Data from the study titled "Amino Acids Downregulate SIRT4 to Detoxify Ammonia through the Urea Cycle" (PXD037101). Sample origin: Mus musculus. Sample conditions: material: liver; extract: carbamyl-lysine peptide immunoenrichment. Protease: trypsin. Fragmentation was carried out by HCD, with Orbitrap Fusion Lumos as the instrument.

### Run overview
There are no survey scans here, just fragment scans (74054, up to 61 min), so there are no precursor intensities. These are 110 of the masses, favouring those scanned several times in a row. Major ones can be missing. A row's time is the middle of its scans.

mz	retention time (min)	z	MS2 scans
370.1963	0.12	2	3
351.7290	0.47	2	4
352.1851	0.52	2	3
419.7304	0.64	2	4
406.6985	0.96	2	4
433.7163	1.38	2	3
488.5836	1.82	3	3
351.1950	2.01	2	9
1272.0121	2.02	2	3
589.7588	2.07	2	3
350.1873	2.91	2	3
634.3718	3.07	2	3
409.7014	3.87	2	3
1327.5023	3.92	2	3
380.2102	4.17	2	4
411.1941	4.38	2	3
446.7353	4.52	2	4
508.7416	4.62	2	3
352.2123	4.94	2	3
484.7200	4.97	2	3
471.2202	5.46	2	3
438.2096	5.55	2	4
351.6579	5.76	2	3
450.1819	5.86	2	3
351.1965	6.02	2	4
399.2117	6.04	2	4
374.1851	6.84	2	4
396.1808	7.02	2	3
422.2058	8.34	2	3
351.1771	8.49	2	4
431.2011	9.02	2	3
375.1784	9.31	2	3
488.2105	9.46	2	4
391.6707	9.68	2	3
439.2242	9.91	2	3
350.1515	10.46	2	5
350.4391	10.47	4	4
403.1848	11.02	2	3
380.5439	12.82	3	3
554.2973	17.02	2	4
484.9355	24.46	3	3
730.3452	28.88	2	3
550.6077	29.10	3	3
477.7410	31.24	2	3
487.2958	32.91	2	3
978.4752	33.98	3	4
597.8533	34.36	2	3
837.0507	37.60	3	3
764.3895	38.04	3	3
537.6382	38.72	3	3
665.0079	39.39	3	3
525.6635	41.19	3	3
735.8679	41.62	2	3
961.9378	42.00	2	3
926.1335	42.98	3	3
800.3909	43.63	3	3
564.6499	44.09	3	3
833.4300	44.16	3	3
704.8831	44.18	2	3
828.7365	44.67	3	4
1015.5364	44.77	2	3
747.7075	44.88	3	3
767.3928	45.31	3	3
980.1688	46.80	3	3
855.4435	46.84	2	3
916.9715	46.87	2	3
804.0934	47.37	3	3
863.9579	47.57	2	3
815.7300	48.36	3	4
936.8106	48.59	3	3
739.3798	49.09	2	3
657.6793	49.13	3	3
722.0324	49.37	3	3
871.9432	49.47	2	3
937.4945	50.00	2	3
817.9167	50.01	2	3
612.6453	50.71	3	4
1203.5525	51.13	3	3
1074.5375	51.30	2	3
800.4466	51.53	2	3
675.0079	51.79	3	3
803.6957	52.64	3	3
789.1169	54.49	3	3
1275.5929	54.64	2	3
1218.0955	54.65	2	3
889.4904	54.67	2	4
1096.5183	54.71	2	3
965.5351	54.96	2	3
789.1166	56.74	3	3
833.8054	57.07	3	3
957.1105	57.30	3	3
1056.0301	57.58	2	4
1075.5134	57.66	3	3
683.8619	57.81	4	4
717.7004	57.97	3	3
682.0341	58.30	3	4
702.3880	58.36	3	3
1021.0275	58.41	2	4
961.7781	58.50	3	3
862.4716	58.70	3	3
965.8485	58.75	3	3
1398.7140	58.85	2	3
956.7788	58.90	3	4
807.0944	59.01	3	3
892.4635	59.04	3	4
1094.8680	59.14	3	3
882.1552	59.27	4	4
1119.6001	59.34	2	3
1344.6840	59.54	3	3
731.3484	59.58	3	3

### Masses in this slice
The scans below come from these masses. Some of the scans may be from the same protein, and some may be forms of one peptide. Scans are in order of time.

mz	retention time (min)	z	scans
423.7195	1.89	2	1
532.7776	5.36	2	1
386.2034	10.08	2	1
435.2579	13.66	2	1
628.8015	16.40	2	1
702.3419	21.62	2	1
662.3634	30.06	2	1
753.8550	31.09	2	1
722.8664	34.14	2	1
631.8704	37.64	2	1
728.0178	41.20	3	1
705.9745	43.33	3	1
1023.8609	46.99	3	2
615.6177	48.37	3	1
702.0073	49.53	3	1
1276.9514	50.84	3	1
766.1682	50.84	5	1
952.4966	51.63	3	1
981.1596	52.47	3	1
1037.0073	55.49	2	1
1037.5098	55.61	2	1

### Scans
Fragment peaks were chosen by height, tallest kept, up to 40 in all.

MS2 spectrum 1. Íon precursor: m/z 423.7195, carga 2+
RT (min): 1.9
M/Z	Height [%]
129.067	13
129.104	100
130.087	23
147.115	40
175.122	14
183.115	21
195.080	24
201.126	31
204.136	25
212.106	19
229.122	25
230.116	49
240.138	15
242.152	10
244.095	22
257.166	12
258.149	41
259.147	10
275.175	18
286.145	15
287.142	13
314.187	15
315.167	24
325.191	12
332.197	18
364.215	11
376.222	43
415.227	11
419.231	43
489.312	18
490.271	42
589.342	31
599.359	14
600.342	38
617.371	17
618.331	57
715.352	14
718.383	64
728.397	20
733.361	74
What it could be:
* IDGAASQGK [high]
Protein: GTP-binding protein Rheb (Rheb, Q921J2)
Labelled peaks: 147.12: y(1), 204.14: y(2), 332.20: y(3), 419.23: y(4), 490.27: y(5), 618.33: y(7), 733.36: y(8), 229.12: b(2), 286.15: b(3), 129.10: y(1)-H2O, 130.09: y(1)-NH3, 314.19: y(3)-H2O, 315.17: y(3)-NH3, 715.35: y(8)-H2O, 201.13: a(2), 258.15: a(3), 129.07: internal GA, 212.11: internal AAS-H2O, 230.12: internal AAS, 244.10: internal DGA, 287.14: internal ASQ

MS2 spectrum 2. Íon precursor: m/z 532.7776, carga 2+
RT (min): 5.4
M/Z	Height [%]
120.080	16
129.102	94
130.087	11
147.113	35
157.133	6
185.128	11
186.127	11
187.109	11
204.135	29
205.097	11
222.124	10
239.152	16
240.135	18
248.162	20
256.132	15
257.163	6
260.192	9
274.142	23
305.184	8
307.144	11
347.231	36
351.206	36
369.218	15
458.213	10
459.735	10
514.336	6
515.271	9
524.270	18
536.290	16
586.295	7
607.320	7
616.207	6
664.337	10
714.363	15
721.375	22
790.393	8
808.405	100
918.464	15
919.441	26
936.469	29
What it could be:
* KQSGGAGQFGK [high]
Protein: Elongation factor G, mitochondrial (Gfm1, Q8K0D5)
Labelled peaks: 147.11: y(1), 204.14: y(2), 351.21: y(3), 536.29: y(5), 607.32: y(6), 664.34: y(7), 721.38: y(8), 808.41: y(9), 936.47: y(10), 257.16: b(2), 586.30: b(7), 714.36: b(8), 918.46: b(10), 459.74: b(10)^2, 129.10: y(1)-H2O, 130.09: y(1)-NH3, 186.13: y(2)-H2O, 187.11: y(2)-NH3, 790.39: y(9)-H2O, 919.44: y(10)-NH3, 239.15: b(2)-H2O, 240.14: b(2)-NH3, 256.13: b(6)-H2O^2, 524.27: precursor-NH3^2, 120.08: imm. F

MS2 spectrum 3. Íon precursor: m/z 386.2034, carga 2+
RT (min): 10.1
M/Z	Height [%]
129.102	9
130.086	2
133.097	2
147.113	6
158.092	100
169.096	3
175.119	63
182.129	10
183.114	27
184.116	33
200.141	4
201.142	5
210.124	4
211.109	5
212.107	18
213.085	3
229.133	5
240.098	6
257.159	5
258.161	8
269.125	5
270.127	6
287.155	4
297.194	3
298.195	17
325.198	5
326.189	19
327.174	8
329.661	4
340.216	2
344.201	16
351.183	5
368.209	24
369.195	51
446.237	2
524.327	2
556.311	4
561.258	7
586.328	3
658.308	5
What it could be:
* LPDQGNK [fairly high]
Protein: Large ribosomal subunit protein mL48 (Mrpl48, Q8JZS9)
Labelled peaks: 147.11: y(1), 446.24: y(4), 561.26: y(5), 658.31: y(6), 329.66: y(6)^2, 129.10: y(1)-H2O, 130.09: y(1)-NH3

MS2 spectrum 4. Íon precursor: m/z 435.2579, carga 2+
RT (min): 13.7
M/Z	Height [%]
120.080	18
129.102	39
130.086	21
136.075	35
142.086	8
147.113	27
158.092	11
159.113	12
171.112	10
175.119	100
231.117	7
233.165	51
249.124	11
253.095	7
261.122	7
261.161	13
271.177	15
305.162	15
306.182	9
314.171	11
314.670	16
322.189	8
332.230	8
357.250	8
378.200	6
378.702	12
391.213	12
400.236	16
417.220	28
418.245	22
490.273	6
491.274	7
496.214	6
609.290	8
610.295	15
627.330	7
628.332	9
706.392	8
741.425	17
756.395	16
What it could be:
* KGPTEPLK [fairly high]
Protein: Pyridoxal phosphate homeostasis protein (Plpbp, Q9Z2Y8)
Labelled peaks: 147.11: y(1), 357.25: y(3), 741.43: y(7), 129.10: y(1)-H2O, 130.09: y(1)-NH3

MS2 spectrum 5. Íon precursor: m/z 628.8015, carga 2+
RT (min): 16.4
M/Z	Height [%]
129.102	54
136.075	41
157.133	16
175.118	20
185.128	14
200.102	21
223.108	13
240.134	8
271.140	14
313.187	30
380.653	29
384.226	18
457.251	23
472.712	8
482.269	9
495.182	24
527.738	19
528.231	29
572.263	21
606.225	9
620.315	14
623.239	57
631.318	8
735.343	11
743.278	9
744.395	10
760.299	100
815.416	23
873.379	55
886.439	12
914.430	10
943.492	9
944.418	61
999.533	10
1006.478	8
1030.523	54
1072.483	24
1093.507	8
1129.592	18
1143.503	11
What it could be:
* LAQALHQC(+57.02)C(+57.02)R [high]
Protein: Receptor-interacting serine/threonine-protein kinase 1 (Ripk1, Q60855)
Labelled peaks: 175.12: y(1), 495.18: y(3), 623.24: y(4), 760.30: y(5), 380.65: y(5)^2, 873.38: y(6), 944.42: y(7), 472.71: y(7)^2, 1072.48: y(8), 1143.50: y(9), 572.26: y(9)^2, 185.13: b(2), 313.19: b(3), 384.23: b(4), 743.28: y(5)-NH3, 528.23: y(8)-NH3^2, 157.13: a(2), 200.10: internal AQ, 271.14: internal AQA
Probable co-eluting peptide: KVSQALEQQAR [z=2] - 631.32: y(5), 744.40: y(6), 943.49: y(8), 1030.52: y(9), 1129.59: y(10)

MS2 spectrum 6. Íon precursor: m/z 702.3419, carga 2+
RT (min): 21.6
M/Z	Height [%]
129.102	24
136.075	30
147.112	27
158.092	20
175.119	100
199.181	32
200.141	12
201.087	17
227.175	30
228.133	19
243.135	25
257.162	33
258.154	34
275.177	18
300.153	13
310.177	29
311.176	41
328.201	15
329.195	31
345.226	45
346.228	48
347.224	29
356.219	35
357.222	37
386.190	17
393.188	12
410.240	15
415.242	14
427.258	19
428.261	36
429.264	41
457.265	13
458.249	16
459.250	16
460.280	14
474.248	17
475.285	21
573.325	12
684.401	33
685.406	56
What it could be: unknown

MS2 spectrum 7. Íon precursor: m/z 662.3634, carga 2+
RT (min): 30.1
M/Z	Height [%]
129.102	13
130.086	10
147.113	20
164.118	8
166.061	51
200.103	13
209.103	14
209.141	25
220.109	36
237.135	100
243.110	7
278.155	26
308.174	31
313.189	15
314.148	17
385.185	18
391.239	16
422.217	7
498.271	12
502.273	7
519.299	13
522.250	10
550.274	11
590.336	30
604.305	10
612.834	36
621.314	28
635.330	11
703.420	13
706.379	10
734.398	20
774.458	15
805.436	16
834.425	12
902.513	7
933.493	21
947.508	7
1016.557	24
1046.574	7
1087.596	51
What it could be:
* VHANQAIAQLMK [high]
Protein: Bile acid-CoA:amino acid N-acyltransferase (Baat, Q91X34)
Labelled peaks: 147.11: y(1), 278.16: y(2), 391.24: y(3), 519.30: y(4), 590.34: y(5), 703.42: y(6), 774.46: y(7), 902.51: y(8), 1016.56: y(9), 1087.60: y(10), 612.83: y(11)^2, 237.14: b(2), 308.17: b(3), 422.22: b(4), 550.27: b(5), 621.31: b(6), 734.40: b(7), 805.44: b(8), 933.49: b(9), 1046.57: b(10), 129.10: y(1)-H2O, 130.09: y(1)-NH3, 502.27: y(4)-NH3, 209.14: a(2), 200.10: internal QA, 209.10: internal HA, 243.11: internal NQ, 313.19: internal QAI, 314.15: internal ANQ, 385.19: internal ANQA

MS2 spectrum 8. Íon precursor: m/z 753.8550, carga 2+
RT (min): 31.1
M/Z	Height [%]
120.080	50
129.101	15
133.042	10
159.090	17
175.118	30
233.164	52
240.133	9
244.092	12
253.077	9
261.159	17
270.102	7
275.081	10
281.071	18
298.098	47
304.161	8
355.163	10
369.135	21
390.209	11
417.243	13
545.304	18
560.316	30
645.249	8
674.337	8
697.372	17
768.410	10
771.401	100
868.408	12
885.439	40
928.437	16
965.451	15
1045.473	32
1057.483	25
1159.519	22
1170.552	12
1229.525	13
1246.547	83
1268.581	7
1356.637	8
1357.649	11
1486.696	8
What it could be:
* FLSNC(+57.02)NPEQLER [high]
Protein: Small ribosomal subunit protein mS29 (Dap3, Q9ER88)
Labelled peaks: 175.12: y(1), 304.16: y(2), 417.24: y(3), 545.30: y(4), 674.34: y(5), 771.40: y(6), 885.44: y(7), 1045.47: y(8), 1159.52: y(9), 1246.55: y(10), 261.16: b(2), 868.41: y(7)-NH3, 1229.53: y(10)-NH3, 233.16: a(2), 275.08: internal NC(+57.02), 355.16: internal PEQ, 120.08: imm. F, 133.04: imm. C(cam)

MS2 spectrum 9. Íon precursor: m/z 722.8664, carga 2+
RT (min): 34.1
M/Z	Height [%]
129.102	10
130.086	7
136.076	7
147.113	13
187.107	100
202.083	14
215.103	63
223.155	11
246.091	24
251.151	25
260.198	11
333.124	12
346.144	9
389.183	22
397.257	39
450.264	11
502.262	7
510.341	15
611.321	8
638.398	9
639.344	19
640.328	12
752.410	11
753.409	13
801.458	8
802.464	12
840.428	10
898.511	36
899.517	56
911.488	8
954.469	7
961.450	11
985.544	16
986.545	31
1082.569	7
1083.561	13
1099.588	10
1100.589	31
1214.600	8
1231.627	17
What it could be:
* DVMNSPYQIHIK [high]
Protein: Bile acid-CoA:amino acid N-acyltransferase (Baat, Q91X34)
Labelled peaks: 147.11: y(1), 260.20: y(2), 397.26: y(3), 510.34: y(4), 638.40: y(5), 801.46: y(6), 898.51: y(7), 985.54: y(8), 1099.59: y(9), 215.10: b(2), 346.14: b(3), 129.10: y(1)-H2O, 130.09: y(1)-NH3, 1082.57: y(9)-NH3, 187.11: a(2), 202.08: internal NS, 223.16: internal IH-CO, 246.09: internal MN, 251.15: internal IH, 333.12: internal MNS, 389.18: internal PYQ, 502.26: internal PYQI, 752.41: internal PYQIHI, 136.08: imm. Y

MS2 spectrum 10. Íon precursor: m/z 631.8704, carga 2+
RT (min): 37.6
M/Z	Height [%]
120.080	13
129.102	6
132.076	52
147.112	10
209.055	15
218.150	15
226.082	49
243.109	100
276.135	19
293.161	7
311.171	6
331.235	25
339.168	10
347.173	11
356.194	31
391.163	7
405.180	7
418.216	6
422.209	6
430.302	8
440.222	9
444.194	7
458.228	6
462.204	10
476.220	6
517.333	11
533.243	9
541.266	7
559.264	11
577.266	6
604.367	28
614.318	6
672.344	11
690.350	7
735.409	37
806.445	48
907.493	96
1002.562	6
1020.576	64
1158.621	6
What it could be: unidentified
Some peaks fit a peptide that may have been co-isolated: NQLTAMSSVLAK [z=2] - 147.11: y(1), 218.15: y(2), 243.11: b(2), 331.24: y(3), 356.19: b(3), 430.30: y(4), 517.33: y(5), 604.37: y(6), 735.41: y(7), 806.45: y(8), 907.49: y(9), 1020.58: y(10)

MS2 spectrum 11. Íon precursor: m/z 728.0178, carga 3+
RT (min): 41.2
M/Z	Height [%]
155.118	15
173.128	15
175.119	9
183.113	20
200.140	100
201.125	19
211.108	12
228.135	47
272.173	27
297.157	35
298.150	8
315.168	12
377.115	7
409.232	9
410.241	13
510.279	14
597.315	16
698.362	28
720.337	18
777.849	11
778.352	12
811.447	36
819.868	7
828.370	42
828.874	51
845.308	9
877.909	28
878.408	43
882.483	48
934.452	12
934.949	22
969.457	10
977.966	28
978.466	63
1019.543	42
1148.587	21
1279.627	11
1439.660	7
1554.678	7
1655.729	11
What it could be:
* NLSLVTDC(+57.02)MEHALTSTHPR [high]
Protein: 17-beta-hydroxysteroid dehydrogenase type 6 (Hsd17b6, Q9R092)
Labelled peaks: 175.12: y(1), 272.17: y(2), 409.23: y(3), 510.28: y(4), 597.32: y(5), 698.36: y(6), 811.45: y(7), 882.48: y(8), 1019.54: y(9), 1148.59: y(10), 1279.63: y(11), 1439.66: y(12), 720.34: y(12)^2, 1554.68: y(13), 777.85: y(13)^2, 1655.73: y(14), 828.37: y(14)^2, 877.91: y(15)^2, 934.45: y(16)^2, 977.97: y(17)^2, 228.14: b(2), 315.17: b(3), 969.46: y(17)-NH3^2, 211.11: b(2)-NH3, 297.16: b(3)-H2O, 410.24: b(4)-H2O, 878.41: b(16)-H2O^2, 200.14: a(2), 173.13: internal LS-CO, 183.11: internal LS-H2O, 201.13: internal LS, 377.12: internal TDC(+57.02), 778.35: y(13)^2+i, 828.87: y(14)^2+i, 934.95: y(16)^2+i, 978.47: y(17)^2+i

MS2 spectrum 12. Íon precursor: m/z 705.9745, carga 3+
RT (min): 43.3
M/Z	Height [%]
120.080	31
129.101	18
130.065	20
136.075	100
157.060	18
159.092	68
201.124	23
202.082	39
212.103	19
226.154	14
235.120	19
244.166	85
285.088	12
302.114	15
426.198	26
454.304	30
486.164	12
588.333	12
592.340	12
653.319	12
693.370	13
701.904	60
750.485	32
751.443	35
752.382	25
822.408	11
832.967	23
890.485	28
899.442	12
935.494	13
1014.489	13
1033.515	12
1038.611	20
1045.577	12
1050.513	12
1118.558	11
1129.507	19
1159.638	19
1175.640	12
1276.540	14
What it could be:
* ESYGQQFFDDFC(+57.02)STTKR [fairly high]
Protein: 17-beta-hydroxysteroid dehydrogenase type 6 (Hsd17b6, Q9R092)
Labelled peaks: 592.34: y(5), 752.38: y(6), 899.44: y(7), 1129.51: y(9), 1276.54: y(10), 120.08: imm. F, 136.08: imm. Y

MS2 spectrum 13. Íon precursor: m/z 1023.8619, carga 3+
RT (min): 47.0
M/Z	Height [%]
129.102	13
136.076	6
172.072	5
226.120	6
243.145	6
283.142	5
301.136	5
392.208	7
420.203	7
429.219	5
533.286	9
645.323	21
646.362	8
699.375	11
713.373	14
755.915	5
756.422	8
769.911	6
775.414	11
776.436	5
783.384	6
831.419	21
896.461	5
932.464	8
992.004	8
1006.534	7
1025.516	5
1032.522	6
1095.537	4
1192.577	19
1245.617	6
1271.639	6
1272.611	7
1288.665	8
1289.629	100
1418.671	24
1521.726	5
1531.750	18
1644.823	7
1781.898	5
What it could be:
* KNWTLLSYPGAGHLIEPPYTPLC(+57.02)QASR [fairly high]
Protein: Bile acid-CoA:amino acid N-acyltransferase (Baat, Q91X34)
Labelled peaks: 831.42: y(7), 932.46: y(8), 1095.54: y(9), 1192.58: y(10), 1289.63: y(11), 645.32: y(11)^2, 1418.67: y(12), 1531.75: y(13), 1644.82: y(14), 1781.90: y(15), 1032.52: y(19)^2, 243.15: b(2), 429.22: b(3), 1006.53: b(8), 1288.67: b(12), 713.37: b(13)^2, 769.91: b(14)^2, 1272.61: y(11)-NH3, 226.12: b(2)-NH3, 1271.64: b(12)-NH3, 283.14: internal PGAG, 533.29: internal PGAGHL, 136.08: imm. Y

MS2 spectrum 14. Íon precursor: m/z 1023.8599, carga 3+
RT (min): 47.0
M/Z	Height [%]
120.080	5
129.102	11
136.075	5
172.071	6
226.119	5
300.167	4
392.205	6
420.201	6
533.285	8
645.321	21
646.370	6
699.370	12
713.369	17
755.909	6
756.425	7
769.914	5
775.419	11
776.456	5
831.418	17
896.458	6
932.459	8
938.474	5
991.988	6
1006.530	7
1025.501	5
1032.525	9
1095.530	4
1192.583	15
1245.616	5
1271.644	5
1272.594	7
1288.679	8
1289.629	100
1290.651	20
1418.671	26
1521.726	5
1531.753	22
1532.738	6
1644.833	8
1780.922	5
The same precursor as scan 13 and at about the same time. Shared peaks include scan 13's y(9), y(10), y(11), y(11)^2, y(12), y(13), y(14) and y(19)^2.
What it could be:
* KNWTLLSYPGAGHLIEPPYTPLC(+57.02)QASR [fairly high]
Protein: Bile acid-CoA:amino acid N-acyltransferase (Baat, Q91X34)
Labelled peaks: 831.42: y(7), 932.46: y(8), 1095.53: y(9), 1192.58: y(10), 1289.63: y(11), 645.32: y(11)^2, 1418.67: y(12), 1531.75: y(13), 1644.83: y(14), 1032.53: y(19)^2, 1006.53: b(8), 1288.68: b(12), 713.37: b(13)^2, 769.91: b(14)^2, 1780.92: b(16), 1272.59: y(11)-NH3, 226.12: b(2)-NH3, 1271.64: b(12)-NH3, 420.20: internal PGAGH, 533.29: internal PGAGHL, 136.08: imm. Y

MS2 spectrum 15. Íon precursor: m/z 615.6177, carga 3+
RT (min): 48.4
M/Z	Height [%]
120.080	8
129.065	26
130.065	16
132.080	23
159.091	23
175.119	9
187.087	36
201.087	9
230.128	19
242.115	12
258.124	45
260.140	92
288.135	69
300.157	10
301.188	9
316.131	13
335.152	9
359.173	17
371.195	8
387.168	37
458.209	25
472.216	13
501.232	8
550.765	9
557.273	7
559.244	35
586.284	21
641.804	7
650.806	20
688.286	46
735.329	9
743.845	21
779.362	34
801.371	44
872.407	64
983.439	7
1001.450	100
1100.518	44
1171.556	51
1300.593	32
What it could be:
* TWAWEAVEALESHC(+57.02)R [high]
Protein: Mannosyl-oligosaccharide 1,2-alpha-mannosidase IA (Man1a1, P45700)
Labelled peaks: 175.12: y(1), 335.15: y(2), 472.22: y(3), 559.24: y(4), 688.29: y(5), 801.37: y(6), 872.41: y(7), 1001.45: y(8), 501.23: y(8)^2, 1100.52: y(9), 550.77: y(9)^2, 1171.56: y(10), 586.28: y(10)^2, 1300.59: y(11), 650.81: y(11)^2, 743.85: y(12)^2, 779.36: y(13)^2, 288.14: b(2), 359.17: b(3), 983.44: y(8)-H2O, 641.80: y(11)-H2O^2, 735.33: y(12)-NH3^2, 260.14: a(2), 201.09: internal EA, 230.13: internal WA-CO, 258.12: internal WA, 300.16: internal EAV, 316.13: internal WE, 371.20: internal AVEA, 387.17: internal AWE, 458.21: internal AWEA, 159.09: imm. W

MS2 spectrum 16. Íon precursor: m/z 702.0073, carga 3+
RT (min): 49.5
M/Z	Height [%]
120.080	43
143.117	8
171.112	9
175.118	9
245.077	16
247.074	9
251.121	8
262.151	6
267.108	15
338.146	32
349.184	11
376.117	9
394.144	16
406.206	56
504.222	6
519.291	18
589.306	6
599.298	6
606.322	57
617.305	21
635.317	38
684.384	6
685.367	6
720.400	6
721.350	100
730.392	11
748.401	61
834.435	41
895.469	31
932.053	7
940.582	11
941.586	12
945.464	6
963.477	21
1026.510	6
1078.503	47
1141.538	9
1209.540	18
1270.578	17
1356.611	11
What it could be:
* EHAPSIIFMDEIDSIGSSR [high]
Protein: 26S proteasome regulatory subunit 8 (Psmc5, P62196)
Labelled peaks: 175.12: y(1), 262.15: y(2), 349.18: y(3), 406.21: y(4), 519.29: y(5), 606.32: y(6), 721.35: y(7), 834.44: y(8), 963.48: y(9), 1078.50: y(10), 1209.54: y(11), 1356.61: y(12), 267.11: b(2), 338.15: b(3), 635.32: b(6), 748.40: b(7), 895.47: b(8), 1026.51: b(9), 1141.54: b(10), 1270.58: b(11), 945.46: y(9)-H2O, 504.22: b(5)-H2O, 617.31: b(6)-H2O, 730.39: b(7)-H2O, 720.40: a(7), 143.12: internal IG-CO, 171.11: internal IG, 245.08: internal DE, 247.07: internal MD, 376.12: internal MDE, 394.14: internal FMD, 120.08: imm. F

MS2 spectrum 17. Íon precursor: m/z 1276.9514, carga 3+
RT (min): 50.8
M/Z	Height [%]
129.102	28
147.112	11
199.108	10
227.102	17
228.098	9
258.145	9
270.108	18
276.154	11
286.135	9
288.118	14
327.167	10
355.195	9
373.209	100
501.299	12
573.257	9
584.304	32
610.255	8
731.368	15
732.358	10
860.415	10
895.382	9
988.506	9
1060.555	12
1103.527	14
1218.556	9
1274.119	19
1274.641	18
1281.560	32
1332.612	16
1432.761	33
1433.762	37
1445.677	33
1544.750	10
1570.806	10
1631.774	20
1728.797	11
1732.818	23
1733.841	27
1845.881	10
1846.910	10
What it could be:
* ASEVGEVDLEHDPSLGGDYMGVHPMGLFWSLKPEK at M+2 [low]
Protein: Bile acid-CoA:amino acid N-acyltransferase (Baat, Q91X34), if the peptide is right
Labelled peaks: 147.11: y(1), 276.15: y(2), 373.21: y(3), 501.30: y(4), 1432.76: y(12), 288.12: b(3), 573.26: b(6), 1281.56: b(12), 129.10: y(1)-H2O, 258.15: y(2)-H2O, 355.20: y(3)-H2O, 270.11: b(3)-H2O, 895.38: b(18)-H2O^2, 1433.76: y(12)+i

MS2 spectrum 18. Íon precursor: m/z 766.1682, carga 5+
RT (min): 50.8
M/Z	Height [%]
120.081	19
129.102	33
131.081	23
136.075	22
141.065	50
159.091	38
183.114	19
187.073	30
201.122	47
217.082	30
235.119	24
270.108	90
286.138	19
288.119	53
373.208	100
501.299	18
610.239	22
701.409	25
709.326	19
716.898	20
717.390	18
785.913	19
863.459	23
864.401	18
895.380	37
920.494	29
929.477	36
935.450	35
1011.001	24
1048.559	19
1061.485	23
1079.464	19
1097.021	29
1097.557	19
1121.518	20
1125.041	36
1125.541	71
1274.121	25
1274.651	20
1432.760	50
What it could be:
* ASEVGEVDLEHDPSLGGDYMGVHPMGLFWSLKPEK [low]
Protein: Bile acid-CoA:amino acid N-acyltransferase (Baat, Q91X34), if the peptide is right
Labelled peaks: 373.21: y(3), 501.30: y(4), 701.41: y(6), 1432.76: y(12), 716.90: y(12)^2, 863.46: y(15)^2, 1125.04: y(20)^2, 288.12: b(3), 129.10: y(1)-H2O, 141.07: b(2)-H2O, 270.11: b(3)-H2O, 895.38: b(18)-H2O^2, 131.08: a(2), 183.11: internal SL-H2O, 187.07: internal GE, 201.12: internal SL, 217.08: internal SE, 235.12: internal HP, 286.14: internal EVG, 120.08: imm. F, 136.08: imm. Y, 159.09: imm. W, 1125.54: y(20)^2+i

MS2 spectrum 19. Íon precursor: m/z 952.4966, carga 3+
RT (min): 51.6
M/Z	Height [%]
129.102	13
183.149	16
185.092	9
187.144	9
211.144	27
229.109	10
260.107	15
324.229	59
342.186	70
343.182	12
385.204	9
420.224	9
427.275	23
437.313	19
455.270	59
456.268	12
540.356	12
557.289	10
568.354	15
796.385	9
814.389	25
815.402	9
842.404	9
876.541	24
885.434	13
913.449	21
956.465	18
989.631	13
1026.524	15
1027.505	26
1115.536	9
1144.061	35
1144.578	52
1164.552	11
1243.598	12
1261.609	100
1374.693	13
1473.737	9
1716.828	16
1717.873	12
What it could be:
* MPILIPSLSWGGEVIPHAAAQEHSWK at M+1 [high]
Protein: Bile acid-CoA:amino acid N-acyltransferase (Baat, Q91X34)
Labelled peaks: 420.22: y(3), 557.29: y(4), 814.39: y(6), 885.43: y(7), 956.47: y(8), 1027.51: y(9), 1164.55: y(10), 1261.61: y(11), 1374.69: y(12), 1473.74: y(13), 1716.83: y(16), 1144.06: y(21)^2, 342.19: b(3), 455.27: b(4), 568.35: b(5), 129.10: y(1)-H2O, 796.39: y(6)-H2O, 1243.60: y(11)-H2O, 427.28: a(4), 540.36: a(5), 183.15: internal PI-CO, 185.09: internal PS, 211.14: internal PI, 324.23: internal PIL, 437.31: internal PILI

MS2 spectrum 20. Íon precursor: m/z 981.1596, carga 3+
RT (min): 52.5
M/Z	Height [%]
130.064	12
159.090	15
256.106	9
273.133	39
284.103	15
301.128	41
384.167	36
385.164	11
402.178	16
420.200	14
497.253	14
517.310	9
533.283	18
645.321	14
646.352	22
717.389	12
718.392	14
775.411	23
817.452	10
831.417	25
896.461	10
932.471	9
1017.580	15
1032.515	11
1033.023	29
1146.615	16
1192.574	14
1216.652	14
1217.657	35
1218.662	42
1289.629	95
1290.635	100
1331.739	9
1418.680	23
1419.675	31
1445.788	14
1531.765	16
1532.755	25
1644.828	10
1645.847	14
Against scan 14, this peptide measures about 128.10 Da lighter. The peaks in common include scan 14's y(7), y(8), y(10), y(11), y(11)^2, y(12), y(13) and y(14).
What it could be:
* NWTLLSYPGAGHLIEPPYTPLC(+57.02)QASR [fairly high]
Protein: Bile acid-CoA:amino acid N-acyltransferase (Baat, Q91X34)
Labelled peaks: 831.42: y(7), 932.47: y(8), 1192.57: y(10), 1289.63: y(11), 645.32: y(11)^2, 1418.68: y(12), 1531.77: y(13), 1644.83: y(14), 301.13: b(2), 402.18: b(3), 1032.52: b(9), 284.10: b(2)-NH3, 384.17: b(3)-H2O, 497.25: b(4)-H2O, 273.13: a(2), 420.20: internal PGAGH, 533.28: internal PGAGHL, 159.09: imm. W, 1290.64: y(11)+i, 1419.68: y(12)+i
Probable co-eluting peptide: DTNGENIAESLVAEGLATR [z=2] - 517.31: y(5), 646.35: y(6), 717.39: y(7), 1216.65: y(12)

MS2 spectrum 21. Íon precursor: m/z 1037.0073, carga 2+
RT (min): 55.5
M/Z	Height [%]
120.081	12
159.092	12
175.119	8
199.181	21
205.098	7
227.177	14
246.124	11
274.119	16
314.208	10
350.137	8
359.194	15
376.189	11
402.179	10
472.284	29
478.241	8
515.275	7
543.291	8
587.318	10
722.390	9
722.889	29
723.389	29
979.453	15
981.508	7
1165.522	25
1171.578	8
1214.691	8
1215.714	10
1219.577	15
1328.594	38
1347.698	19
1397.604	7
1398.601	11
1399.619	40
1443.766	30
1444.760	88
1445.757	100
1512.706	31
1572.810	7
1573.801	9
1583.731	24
What it could be:
* GFATLALAYWNYDDLPSR [high]
Protein: Bile acid-CoA:amino acid N-acyltransferase (Baat, Q91X34)
Labelled peaks: 175.12: y(1), 472.28: y(4), 587.32: y(5), 979.45: y(8), 1165.52: y(9), 1328.59: y(10), 1399.62: y(11), 1512.71: y(12), 1583.73: y(13), 205.10: b(2), 543.29: b(6)-H2O, 120.08: imm. F, 159.09: imm. W

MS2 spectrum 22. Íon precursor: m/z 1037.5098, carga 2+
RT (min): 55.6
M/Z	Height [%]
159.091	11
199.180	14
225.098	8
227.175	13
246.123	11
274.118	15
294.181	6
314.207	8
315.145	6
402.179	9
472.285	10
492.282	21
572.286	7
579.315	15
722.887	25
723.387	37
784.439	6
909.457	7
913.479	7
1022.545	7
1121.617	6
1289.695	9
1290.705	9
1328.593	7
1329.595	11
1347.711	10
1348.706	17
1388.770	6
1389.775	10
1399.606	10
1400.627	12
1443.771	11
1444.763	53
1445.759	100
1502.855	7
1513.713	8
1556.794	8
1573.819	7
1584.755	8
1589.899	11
What it could be:
* GFATLALAYWNYDDLPSR at M+1 [low]
Protein: Bile acid-CoA:amino acid N-acyltransferase (Baat, Q91X34), if the peptide is right
Labelled peaks: 472.29: y(4), 1328.59: y(10), 1399.61: y(11), 159.09: imm. W, 1329.60: y(10)+i

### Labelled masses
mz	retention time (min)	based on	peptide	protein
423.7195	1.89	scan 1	IDGAASQGK	Rheb
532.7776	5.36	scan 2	KQSGGAGQFGK	Gfm1
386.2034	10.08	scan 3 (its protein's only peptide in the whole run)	LPDQGNK	Mrpl48 (rests on one peptide)
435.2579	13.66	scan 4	KGPTEPLK	Plpbp
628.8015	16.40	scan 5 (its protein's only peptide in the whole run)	LAQALHQC(+57.02)C(+57.02)R	Ripk1 (rests on one peptide)
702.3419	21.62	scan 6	unknown	-
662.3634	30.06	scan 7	VHANQAIAQLMK	Baat
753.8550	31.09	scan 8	FLSNC(+57.02)NPEQLER	Dap3
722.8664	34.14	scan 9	DVMNSPYQIHIK	Baat
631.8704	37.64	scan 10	unknown	-
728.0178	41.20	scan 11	NLSLVTDC(+57.02)MEHALTSTHPR	Hsd17b6
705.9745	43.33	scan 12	ESYGQQFFDDFC(+57.02)STTKR	Hsd17b6
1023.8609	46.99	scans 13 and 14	KNWTLLSYPGAGHLIEPPYTPLC(+57.02)QASR	Baat
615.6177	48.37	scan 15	TWAWEAVEALESHC(+57.02)R	Man1a1
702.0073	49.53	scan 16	EHAPSIIFMDEIDSIGSSR	Psmc5
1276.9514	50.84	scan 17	ASEVGEVDLEHDPSLGGDYMGVHPMGLFWSLKPEK at M+2 (uncertain)	Baat, if the peptide is right
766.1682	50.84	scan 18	ASEVGEVDLEHDPSLGGDYMGVHPMGLFWSLKPEK (uncertain)	Baat, if the peptide is right
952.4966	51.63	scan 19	MPILIPSLSWGGEVIPHAAAQEHSWK at M+1	Baat
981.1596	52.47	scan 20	NWTLLSYPGAGHLIEPPYTPLC(+57.02)QASR	Baat
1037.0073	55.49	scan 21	GFATLALAYWNYDDLPSR	Baat
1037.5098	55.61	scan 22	GFATLALAYWNYDDLPSR at M+1 (uncertain)	Baat, if the peptide is right

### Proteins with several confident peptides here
- Scans 7, 9, 13, 14, 19, 20 and 21: 6 peptides of Bile acid-CoA:amino acid N-acyltransferase (Baat, Q91X34). These scans cover residues 95-106, 185-202, 335-346 and 350-402 of its 420 residues. Scans 17, 18 and 22 may belong here too.
- Scans 11 and 12: 2 peptides of 17-beta-hydroxysteroid dehydrogenase type 6 (Hsd17b6, Q9R092). These scans cover residues 236-252 and 260-278 of its 317 residues.